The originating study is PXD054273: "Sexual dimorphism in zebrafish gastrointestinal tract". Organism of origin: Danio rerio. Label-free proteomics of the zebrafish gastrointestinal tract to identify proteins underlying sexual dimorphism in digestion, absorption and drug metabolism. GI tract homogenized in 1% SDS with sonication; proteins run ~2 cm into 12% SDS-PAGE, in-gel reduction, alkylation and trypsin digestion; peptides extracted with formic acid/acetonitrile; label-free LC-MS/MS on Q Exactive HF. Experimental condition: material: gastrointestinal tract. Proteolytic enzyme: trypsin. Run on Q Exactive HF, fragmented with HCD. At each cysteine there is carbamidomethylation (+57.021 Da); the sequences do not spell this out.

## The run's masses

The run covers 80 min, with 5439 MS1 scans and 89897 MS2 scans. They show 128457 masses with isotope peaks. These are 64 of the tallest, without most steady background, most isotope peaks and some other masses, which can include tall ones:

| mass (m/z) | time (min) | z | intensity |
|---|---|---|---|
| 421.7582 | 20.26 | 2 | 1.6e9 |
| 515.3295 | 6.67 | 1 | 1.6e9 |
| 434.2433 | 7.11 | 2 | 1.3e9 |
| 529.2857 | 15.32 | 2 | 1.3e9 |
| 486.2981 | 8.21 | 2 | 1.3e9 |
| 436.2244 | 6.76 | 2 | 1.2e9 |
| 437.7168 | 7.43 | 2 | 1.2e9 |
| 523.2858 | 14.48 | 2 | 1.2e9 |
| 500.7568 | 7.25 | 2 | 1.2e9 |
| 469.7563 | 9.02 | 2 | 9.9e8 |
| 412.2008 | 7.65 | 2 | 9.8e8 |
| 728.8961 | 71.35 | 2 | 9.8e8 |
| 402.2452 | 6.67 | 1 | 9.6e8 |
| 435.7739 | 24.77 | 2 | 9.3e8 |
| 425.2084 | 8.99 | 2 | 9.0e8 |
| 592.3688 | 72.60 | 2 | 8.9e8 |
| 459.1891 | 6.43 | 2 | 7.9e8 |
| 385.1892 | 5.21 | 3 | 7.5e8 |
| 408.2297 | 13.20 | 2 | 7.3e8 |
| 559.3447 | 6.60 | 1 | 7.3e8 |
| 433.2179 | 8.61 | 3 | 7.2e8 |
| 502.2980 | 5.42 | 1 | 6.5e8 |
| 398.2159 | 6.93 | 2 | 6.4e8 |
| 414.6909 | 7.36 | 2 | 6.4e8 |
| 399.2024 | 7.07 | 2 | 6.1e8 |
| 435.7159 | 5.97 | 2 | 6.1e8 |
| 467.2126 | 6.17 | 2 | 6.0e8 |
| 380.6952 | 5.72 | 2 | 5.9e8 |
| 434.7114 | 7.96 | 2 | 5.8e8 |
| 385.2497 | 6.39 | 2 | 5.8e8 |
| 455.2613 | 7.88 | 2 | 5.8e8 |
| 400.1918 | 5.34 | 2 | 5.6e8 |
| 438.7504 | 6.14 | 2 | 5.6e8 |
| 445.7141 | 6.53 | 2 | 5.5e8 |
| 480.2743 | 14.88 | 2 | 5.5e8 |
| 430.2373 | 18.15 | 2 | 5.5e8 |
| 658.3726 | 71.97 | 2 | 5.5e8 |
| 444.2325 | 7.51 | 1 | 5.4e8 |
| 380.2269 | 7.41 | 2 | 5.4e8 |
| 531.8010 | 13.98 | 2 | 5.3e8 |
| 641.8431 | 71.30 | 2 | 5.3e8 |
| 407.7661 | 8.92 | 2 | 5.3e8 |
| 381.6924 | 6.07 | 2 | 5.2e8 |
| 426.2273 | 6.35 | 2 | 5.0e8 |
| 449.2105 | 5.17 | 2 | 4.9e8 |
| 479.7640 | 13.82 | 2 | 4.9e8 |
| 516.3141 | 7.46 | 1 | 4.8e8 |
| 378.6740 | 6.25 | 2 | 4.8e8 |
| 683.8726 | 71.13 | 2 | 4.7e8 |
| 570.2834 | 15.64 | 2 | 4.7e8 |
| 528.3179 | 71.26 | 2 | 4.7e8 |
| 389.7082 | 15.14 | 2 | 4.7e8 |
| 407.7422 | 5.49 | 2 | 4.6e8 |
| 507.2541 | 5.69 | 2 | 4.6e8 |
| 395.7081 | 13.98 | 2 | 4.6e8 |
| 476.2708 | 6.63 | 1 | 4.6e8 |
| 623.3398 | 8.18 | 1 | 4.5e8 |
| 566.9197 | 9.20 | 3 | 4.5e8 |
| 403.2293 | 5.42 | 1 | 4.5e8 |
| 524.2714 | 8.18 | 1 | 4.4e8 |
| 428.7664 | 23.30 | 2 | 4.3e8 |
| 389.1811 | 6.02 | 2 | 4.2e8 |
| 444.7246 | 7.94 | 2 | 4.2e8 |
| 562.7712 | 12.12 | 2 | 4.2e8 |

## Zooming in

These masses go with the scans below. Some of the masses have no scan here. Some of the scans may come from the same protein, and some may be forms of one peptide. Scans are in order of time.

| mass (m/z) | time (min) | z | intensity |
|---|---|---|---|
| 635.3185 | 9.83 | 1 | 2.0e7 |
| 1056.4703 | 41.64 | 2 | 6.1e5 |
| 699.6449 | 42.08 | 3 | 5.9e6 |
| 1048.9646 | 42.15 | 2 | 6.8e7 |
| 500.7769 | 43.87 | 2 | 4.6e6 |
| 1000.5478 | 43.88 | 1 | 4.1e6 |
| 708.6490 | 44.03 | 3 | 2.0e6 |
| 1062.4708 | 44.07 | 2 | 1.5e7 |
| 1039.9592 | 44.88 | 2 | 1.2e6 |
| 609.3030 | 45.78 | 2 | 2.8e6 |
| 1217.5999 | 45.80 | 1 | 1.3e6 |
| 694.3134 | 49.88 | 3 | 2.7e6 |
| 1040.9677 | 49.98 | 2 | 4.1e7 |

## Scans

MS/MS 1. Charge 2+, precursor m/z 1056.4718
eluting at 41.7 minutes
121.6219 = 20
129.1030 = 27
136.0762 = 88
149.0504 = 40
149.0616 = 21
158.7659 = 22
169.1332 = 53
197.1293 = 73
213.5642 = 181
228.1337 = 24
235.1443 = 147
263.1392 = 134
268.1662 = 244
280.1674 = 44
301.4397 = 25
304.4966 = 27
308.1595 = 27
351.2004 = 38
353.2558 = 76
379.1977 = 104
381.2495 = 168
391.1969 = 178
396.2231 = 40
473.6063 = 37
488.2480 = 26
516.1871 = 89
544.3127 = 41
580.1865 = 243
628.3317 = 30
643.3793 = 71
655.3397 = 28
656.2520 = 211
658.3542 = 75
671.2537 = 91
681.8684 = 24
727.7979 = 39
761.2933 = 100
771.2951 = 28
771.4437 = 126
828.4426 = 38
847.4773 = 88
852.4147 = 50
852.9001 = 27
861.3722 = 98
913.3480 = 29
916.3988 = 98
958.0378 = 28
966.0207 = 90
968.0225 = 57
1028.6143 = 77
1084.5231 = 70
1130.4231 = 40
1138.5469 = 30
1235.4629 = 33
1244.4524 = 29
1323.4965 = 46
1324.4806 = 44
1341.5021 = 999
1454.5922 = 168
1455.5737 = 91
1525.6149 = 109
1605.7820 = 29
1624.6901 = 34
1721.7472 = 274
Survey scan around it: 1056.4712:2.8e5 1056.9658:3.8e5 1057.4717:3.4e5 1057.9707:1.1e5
Possible identities:
1. YVQPVALPNGCAADGTM(+31.99)CR - high, 85%
Source protein: trypsin (prss59.1, F1R894)
Annotation: y5 656.2520, y8 913.3480, y10 1130.4231, y11 1244.4524, y12 1341.5021, y12++ 671.2537, y13 1454.5922, y13++ 727.7979, y14 1525.6149, y15 1624.6901, y16 1721.7472, y16++ 861.3722, b2 263.1392, b3 391.1969, b4 488.2480, b6 658.3542, b7 771.4437, y12-H2O 1323.4965, y12-NH3 1324.4806, y17-H2O++ 916.3988, a2 235.1443, int PV-CO 169.1332, int PV 197.1293, int VQ 228.1337, int PVA 268.1662, int PVAL 381.2495, int QPVA 396.2231, Y immonium 136.0762

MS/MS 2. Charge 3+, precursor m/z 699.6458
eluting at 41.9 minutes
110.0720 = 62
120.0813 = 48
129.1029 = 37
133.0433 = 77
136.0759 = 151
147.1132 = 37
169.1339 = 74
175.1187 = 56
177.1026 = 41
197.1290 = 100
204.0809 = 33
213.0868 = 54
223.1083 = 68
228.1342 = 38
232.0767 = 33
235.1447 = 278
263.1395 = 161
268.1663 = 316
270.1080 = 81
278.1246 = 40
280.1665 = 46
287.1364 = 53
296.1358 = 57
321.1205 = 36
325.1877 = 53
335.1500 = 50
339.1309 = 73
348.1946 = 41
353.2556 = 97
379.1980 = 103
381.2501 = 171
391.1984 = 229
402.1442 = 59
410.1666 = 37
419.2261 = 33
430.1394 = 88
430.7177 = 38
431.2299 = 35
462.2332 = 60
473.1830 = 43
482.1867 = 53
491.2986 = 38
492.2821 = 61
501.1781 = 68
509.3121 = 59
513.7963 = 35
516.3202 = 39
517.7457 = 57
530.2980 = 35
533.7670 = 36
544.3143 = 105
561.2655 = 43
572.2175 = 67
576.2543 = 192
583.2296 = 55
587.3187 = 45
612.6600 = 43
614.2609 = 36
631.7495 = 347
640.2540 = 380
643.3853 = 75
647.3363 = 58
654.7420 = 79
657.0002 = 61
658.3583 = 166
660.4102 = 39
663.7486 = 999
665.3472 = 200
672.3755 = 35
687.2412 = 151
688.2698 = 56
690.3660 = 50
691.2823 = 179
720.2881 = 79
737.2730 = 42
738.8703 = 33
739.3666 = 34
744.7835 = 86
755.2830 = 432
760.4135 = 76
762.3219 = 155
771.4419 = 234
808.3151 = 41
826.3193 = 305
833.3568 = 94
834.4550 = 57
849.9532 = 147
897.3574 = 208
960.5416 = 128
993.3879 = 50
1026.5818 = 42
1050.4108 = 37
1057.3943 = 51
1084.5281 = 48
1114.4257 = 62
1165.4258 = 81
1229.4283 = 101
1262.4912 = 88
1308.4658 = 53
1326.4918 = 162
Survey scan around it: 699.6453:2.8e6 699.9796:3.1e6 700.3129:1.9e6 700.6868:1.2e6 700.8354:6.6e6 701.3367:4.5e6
Relative to scan 1, this peptide measures about 15.01 Da lighter. Recurring here: scan 1's b2, b3, b6 and b7. Moved by the same mass, divided by the ion's charge: scan 1's y11 to 1229.4283, y12 to 1326.4918, y12++ to 663.7486, y13++ to 720.2881.
Possible identities:
1. YVQPVALPN(+0.98)GCAADGTM(+15.99)CR - very high, 98%
Source protein: trypsin (prss59.1, F1R894)
Annotation: y1 175.1187, y2 335.1500, y3 482.1867, y4 583.2296, y5 640.2540, y6 755.2830, y7 826.3193, y8 897.3574, y9 1057.3943, y11 1229.4283, y12 1326.4918, y12++ 663.7486, y13++ 720.2881, b2 263.1395, b3 391.1984, b5 587.3187, b6 658.3583, b7 771.4419, y5-CH4SO 576.2543, y6-CH4SO 691.2823, y6-H2O 737.2730, y7-CH4SO 762.3219, y7-H2O 808.3151, y8-CH4SO 833.3568, y9-CH4SO 993.3879, y10-CH4SO 1050.4108, y12-CH4SO 1262.4912, y12-CH4SO++ 631.7495, y12-H2O++ 654.7420, a2 235.1447, int PV-CO 169.1339, int PV 197.1290, int CA-CO 204.0809, int PN(+0.98) 213.0868, int VQ 228.1342, int CA 232.0767, int PVA 268.1663, int PN(+0.98)G 270.1080, int VQP 325.1877, int PVAL 381.2501, int PN(+0.98)GC 430.1394, int PN(+0.98)GCA 501.1781, int PN(+0.98)GCAA 572.2175, C(cam) immonium 133.0433, Y immonium 136.0759

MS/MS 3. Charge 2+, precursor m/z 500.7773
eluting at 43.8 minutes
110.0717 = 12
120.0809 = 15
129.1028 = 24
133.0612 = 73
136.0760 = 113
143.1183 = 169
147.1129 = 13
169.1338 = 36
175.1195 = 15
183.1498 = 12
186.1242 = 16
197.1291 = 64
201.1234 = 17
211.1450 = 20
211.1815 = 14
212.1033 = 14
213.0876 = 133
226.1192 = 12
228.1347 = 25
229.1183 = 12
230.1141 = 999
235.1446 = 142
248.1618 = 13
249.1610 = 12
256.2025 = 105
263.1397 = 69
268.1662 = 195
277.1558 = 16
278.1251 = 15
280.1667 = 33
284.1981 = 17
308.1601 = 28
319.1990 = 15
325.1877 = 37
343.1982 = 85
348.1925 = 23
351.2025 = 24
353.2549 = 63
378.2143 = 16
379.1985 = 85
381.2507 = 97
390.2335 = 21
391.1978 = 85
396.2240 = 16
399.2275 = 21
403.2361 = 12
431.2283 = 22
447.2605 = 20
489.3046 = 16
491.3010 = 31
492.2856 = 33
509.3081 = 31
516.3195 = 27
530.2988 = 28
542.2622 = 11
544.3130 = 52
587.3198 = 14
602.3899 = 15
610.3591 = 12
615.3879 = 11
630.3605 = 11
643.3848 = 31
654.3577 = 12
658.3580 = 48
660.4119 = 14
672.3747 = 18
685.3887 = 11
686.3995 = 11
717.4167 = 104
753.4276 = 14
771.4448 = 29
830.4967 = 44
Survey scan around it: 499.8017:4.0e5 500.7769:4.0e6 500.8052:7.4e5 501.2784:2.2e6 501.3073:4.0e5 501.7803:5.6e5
Compared with scan 1, the neutral mass is about 1111.39 Da lighter. Shared peaks include that scan's b2, b3, b6 and b7. Shifted by that mass: that scan's y11 to 133.0612 (y1 here), y12 to 230.1141 (y2 here), y13 to 343.1982 (y3 here), y16 to 610.3591 (y6 here).
Possible identities:
1. YVQPVALPN - very high, 99%
Source protein: trypsin (prss59.1, F1R894)
Annotation: y1 133.0612, y2 230.1141, y3 343.1982, y6 610.3591, b2 263.1397, b3 391.1978, b5 587.3198, b6 658.3580, b7 771.4448, y2-H2O 212.1033, y2-NH3 213.0876, y3-H2O 325.1877, y4-H2O 396.2240, b7-H2O 753.4276, a2 235.1446, a6 630.3605, int PV-CO 169.1338, int LP-CO 183.1498, int PV 197.1291, int LP 211.1450, int QP 226.1192, int VQ 228.1347, int PVA 268.1662, int VAL 284.1981, int PVAL 381.2507, Y immonium 136.0760

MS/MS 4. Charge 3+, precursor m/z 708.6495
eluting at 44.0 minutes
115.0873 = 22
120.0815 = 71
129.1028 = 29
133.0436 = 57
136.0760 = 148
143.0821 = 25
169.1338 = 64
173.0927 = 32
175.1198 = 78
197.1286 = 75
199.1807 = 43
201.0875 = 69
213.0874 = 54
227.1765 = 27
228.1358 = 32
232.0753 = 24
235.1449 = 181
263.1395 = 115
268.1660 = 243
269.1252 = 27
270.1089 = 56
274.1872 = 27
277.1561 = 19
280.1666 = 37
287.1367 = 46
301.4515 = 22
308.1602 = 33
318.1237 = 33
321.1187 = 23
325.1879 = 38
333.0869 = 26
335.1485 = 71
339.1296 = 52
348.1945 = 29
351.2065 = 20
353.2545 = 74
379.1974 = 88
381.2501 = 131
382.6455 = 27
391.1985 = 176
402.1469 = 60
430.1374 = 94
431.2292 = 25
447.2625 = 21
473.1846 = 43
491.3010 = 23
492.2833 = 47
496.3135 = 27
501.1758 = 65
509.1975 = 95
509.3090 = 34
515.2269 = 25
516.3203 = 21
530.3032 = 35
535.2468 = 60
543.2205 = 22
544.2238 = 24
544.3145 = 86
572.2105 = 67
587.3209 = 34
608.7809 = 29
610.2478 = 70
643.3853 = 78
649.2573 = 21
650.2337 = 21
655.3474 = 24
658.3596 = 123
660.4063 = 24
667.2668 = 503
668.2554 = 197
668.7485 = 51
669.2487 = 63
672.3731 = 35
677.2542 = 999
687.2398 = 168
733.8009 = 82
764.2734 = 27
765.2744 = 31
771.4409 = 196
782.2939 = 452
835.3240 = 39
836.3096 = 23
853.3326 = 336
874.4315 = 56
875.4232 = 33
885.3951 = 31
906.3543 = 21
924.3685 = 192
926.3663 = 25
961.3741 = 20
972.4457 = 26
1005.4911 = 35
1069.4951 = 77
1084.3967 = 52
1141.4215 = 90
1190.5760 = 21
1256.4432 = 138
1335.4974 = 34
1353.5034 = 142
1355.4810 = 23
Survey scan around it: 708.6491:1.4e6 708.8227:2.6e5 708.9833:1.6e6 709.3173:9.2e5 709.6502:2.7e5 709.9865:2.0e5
Against scan 2, this peptide measures about 27.01 Da heavier. Recurring here: that scan's b2, b3, b5, b6, b7, y1 and y2. Moved by the same mass, divided by the ion's charge: that scan's y11 to 1256.4432, y12 to 1353.5034, y12++ to 677.2542, y13++ to 733.8009.
Possible identities:
1. YVQPVALPNGCAADGT(+27.99)M(+15.99)CR - high, 90%
Source protein: trypsin (prss59.1, F1R894)
Annotation: y1 175.1198, y2 335.1485, y5 668.2554, y11 1256.4432, y12 1353.5034, y12++ 677.2542, y13++ 733.8009, b2 263.1395, b3 391.1985, b5 587.3209, b6 658.3596, b7 771.4409, y2-NH3 318.1237, y5-H2O 650.2337, y6-H2O 765.2744, y7-H2O 836.3096, y12-H2O 1335.4974, y12-NH3++ 668.7485, a2 235.1449, int PVA 268.1660, int PNG 269.1252, int VQP 325.1879, int PVAL 381.2501, C(cam) immonium 133.0436, Y immonium 136.0760, y12-NH3++ 13C 669.2487

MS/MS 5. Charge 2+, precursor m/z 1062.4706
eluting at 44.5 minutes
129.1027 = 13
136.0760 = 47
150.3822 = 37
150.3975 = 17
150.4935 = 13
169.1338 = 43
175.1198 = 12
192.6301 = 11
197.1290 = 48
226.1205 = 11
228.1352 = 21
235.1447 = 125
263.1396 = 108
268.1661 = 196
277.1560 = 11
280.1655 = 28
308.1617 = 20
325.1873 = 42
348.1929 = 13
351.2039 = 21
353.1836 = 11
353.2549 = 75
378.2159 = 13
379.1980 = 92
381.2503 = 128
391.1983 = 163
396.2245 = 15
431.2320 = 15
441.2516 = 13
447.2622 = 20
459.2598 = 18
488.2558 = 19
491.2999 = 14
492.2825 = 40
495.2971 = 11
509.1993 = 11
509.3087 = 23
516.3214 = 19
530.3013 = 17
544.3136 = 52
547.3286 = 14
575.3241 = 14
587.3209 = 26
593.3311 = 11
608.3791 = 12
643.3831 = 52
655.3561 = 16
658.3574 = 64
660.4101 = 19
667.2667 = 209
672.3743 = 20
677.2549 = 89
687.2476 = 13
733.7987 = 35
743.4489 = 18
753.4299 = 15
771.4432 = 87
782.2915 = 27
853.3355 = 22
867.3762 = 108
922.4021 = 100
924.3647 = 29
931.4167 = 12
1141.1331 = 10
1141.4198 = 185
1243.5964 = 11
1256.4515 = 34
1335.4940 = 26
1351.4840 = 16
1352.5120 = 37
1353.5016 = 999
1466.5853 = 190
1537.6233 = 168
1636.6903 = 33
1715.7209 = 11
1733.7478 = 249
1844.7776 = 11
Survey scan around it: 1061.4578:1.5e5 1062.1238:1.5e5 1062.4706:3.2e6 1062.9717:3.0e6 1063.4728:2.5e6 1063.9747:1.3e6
Possible identities:
1. YVQPVALPNGCAADGT(+27.99)M(+15.99)CR - very low, 35%
Source protein: trypsin (prss59.1, F1R894), if the peptide is right
Annotation: y1 175.1198, y11 1256.4515, y12 1353.5016, y12++ 677.2549, y13 1466.5853, y13++ 733.7987, y14 1537.6233, y15 1636.6903, y16 1733.7478, y16++ 867.3762, b2 263.1396, b3 391.1983, b4 488.2558, b5 587.3209, b6 658.3574, b7 771.4432, y12-H2O 1335.4940, y16-H2O 1715.7209, y17-NH3 1844.7776, y17-H2O++ 922.4021, b7-H2O 753.4299, a2 235.1447, a7 743.4489, int PV-CO 169.1338, int PV 197.1290, int QP 226.1205, int VQ 228.1352, int PVA 268.1661, int VQP 325.1873, int PVAL 381.2503, int QPVA 396.2245, Y immonium 136.0760

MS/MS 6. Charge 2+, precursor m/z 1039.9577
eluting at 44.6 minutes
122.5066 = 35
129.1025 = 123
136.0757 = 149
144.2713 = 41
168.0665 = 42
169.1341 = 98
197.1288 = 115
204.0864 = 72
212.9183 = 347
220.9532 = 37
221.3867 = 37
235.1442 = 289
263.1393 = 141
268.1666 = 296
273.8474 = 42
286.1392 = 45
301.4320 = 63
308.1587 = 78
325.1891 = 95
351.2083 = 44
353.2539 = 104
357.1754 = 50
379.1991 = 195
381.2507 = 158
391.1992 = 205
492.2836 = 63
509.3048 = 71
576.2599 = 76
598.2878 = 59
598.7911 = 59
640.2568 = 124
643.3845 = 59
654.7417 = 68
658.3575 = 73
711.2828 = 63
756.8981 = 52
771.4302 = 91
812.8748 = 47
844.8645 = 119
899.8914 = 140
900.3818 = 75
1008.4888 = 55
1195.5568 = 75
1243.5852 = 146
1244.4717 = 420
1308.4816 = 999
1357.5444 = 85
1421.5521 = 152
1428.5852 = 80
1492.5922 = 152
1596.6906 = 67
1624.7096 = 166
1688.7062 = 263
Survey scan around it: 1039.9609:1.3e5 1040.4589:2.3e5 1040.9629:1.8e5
Possible identities:
1. YVQPVALPN(-17.03)GCAADGTM(+15.99)CR - very low, 35%
Source protein: trypsin (prss59.1, F1R894), if the peptide is right
Annotation: y5 640.2568, y12 1308.4816, y12++ 654.7417, y13 1421.5521, y13++ 711.2828, y14 1492.5922, y16 1688.7062, y16++ 844.8645, b2 263.1393, b3 391.1992, b6 658.3575, b7 771.4302, y5-CH4SO 576.2599, y12-CH4SO 1244.4717, y17-H2O++ 899.8914, y17-NH3++ 900.3818, a2 235.1442, int PV-CO 169.1341, int PV 197.1288, int PVA 268.1666, int LPN(-17.03) 308.1587, int VQP 325.1891, int ALPN(-17.03) 379.1991, int PVAL 381.2507, Y immonium 136.0757

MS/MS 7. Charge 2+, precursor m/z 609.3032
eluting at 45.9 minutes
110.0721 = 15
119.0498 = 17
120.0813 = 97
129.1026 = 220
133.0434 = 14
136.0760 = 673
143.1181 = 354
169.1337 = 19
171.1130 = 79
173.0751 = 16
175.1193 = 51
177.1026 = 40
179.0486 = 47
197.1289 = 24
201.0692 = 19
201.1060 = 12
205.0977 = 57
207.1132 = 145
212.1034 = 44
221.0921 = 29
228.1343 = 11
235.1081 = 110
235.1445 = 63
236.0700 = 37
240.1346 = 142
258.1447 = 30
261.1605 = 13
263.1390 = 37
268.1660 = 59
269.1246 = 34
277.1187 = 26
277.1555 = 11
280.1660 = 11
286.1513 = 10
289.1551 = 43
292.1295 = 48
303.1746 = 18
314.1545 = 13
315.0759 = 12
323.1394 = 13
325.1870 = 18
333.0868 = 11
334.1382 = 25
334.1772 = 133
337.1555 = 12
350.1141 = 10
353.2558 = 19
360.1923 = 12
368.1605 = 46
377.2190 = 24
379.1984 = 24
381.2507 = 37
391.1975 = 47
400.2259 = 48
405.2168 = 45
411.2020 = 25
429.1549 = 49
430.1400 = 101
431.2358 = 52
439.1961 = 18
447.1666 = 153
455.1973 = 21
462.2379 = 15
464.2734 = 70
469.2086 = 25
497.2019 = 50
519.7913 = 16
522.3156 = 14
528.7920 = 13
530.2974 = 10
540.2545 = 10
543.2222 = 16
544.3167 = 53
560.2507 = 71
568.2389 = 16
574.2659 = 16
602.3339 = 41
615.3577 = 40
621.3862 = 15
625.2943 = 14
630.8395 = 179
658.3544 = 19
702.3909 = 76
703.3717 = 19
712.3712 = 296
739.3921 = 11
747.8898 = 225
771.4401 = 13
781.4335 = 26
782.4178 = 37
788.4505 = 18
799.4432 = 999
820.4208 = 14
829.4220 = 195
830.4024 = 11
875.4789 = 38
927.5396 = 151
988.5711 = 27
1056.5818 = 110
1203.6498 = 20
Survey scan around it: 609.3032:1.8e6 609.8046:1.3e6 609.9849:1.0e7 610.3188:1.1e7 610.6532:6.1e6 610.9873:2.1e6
Against scan 3, this peptide measures about 217.05 Da heavier. Shared peaks include that scan's b2, b3, b6 and b7. Moved by the same mass: scan 3's y1 to 350.1141 (y3 here), y2 to 447.1666 (y4 here), y3 to 560.2507 (y5 here).
Possible identities:
1. YVQPVALPNGC - high, 95%
Source protein: trypsin (prss59.1, F1R894)
Annotation: y1 179.0486, y2 236.0700, y3 350.1141, y4 447.1666, y5 560.2507, b2 263.1390, b3 391.1975, b6 658.3544, b7 771.4401, y3-NH3 333.0868, y4-H2O 429.1549, y4-NH3 430.1400, y5-NH3 543.2222, a2 235.1445, C(cam) immonium 133.0434, Y immonium 136.0760

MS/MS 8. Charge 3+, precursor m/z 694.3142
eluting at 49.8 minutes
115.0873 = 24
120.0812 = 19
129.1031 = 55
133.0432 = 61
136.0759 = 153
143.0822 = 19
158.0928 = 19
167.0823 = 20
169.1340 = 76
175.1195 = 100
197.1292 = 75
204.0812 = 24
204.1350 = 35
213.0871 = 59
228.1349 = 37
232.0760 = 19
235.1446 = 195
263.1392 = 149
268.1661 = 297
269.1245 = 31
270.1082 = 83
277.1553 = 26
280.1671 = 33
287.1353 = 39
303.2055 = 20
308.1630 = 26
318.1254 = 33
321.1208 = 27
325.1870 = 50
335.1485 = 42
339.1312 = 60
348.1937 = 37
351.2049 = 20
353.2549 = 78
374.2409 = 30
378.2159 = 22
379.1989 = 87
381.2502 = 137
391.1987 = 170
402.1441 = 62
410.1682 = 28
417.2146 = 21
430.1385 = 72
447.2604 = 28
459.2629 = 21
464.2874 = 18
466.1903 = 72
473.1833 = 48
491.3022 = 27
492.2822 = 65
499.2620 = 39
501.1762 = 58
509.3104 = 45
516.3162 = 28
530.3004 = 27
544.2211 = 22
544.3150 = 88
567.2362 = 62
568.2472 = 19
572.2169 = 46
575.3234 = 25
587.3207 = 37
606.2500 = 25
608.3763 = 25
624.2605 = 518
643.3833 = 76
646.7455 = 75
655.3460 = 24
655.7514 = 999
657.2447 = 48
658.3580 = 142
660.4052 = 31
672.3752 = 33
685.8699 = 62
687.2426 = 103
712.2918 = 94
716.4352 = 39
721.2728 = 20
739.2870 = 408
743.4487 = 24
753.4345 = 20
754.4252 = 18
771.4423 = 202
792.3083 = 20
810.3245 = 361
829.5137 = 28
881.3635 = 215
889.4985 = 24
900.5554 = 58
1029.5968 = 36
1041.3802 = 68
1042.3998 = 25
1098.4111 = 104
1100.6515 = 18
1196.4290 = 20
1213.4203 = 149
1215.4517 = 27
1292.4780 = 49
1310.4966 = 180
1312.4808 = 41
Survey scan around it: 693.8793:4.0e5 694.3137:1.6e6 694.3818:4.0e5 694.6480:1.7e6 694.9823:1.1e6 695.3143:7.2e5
Against scan 2, the neutral mass is about 15.99 Da lighter. Recurring here: scan 2's b2, b3, b5, b6, b7, y1 and y2. Moved by the same mass: scan 2's y3 to 466.1903, y4 to 567.2362, y5 to 624.2605, y6 to 739.2870, y7 to 810.3245.
Possible identities:
1. YVQPVALPN(+0.98)GCAADGTMCR - very high, 98%
Source protein: trypsin (prss59.1, F1R894)
Annotation: y1 175.1195, y2 335.1485, y3 466.1903, y4 567.2362, y5 624.2605, y6 739.2870, y7 810.3245, y8 881.3635, y10 1098.4111, y12 1310.4966, y12++ 655.7514, y13++ 712.2918, b2 263.1392, b3 391.1987, b5 587.3207, b6 658.3580, b7 771.4423, y1-NH3 158.0928, y2-NH3 318.1254, y5-H2O 606.2500, y6-H2O 721.2728, y7-H2O 792.3083, y12-H2O 1292.4780, y12-H2O++ 646.7455, b7-H2O 753.4345, a2 235.1446, a7 743.4487, int AA-CO 115.0873, int AA 143.0822, int PV-CO 169.1340, int PV 197.1292, int CA-CO 204.0812, int PN(+0.98) 213.0871, int VQ 228.1349, int CA 232.0760, int PVA 268.1661, int PN(+0.98)G 270.1082, int VQP 325.1870, int PVAL 381.2502, int PN(+0.98)GC 430.1385, int PN(+0.98)GCA 501.1762, int PN(+0.98)GCAA 572.2169, C(cam) immonium 133.0432, Y immonium 136.0759

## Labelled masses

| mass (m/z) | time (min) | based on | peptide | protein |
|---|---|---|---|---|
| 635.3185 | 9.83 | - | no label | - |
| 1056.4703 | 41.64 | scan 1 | YVQPVALPNGCAADGTM(+31.99)CR | prss59.1 |
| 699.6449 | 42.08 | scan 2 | YVQPVALPN(+0.98)GCAADGTM(+15.99)CR | prss59.1 |
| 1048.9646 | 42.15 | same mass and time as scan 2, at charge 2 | YVQPVALPN(+0.98)GCAADGTM(+15.99)CR | prss59.1 |
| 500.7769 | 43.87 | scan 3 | YVQPVALPN | prss59.1 |
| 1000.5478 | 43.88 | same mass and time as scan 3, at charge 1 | YVQPVALPN | prss59.1 |
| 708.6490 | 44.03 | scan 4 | YVQPVALPNGCAADGT(+27.99)M(+15.99)CR | prss59.1 |
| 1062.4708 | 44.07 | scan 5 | YVQPVALPNGCAADGT(+27.99)M(+15.99)CR (only a guess) | prss59.1, if the peptide is right |
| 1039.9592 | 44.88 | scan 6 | YVQPVALPN(-17.03)GCAADGTM(+15.99)CR (only a guess) | prss59.1, if the peptide is right |
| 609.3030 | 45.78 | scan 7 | YVQPVALPNGC | prss59.1 |
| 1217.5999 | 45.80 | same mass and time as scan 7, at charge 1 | YVQPVALPNGC | prss59.1 |
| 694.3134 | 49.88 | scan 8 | YVQPVALPN(+0.98)GCAADGTMCR | prss59.1 |
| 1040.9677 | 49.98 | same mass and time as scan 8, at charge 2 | YVQPVALPN(+0.98)GCAADGTMCR | prss59.1 |

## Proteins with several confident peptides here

- Scans 1, 2, 3, 4, 7 and 8: 3 peptides of trypsin (prss59.1, F1R894). These scans cover residues 119-137 of its 242 residues. Scans 5 and 6 may belong here too.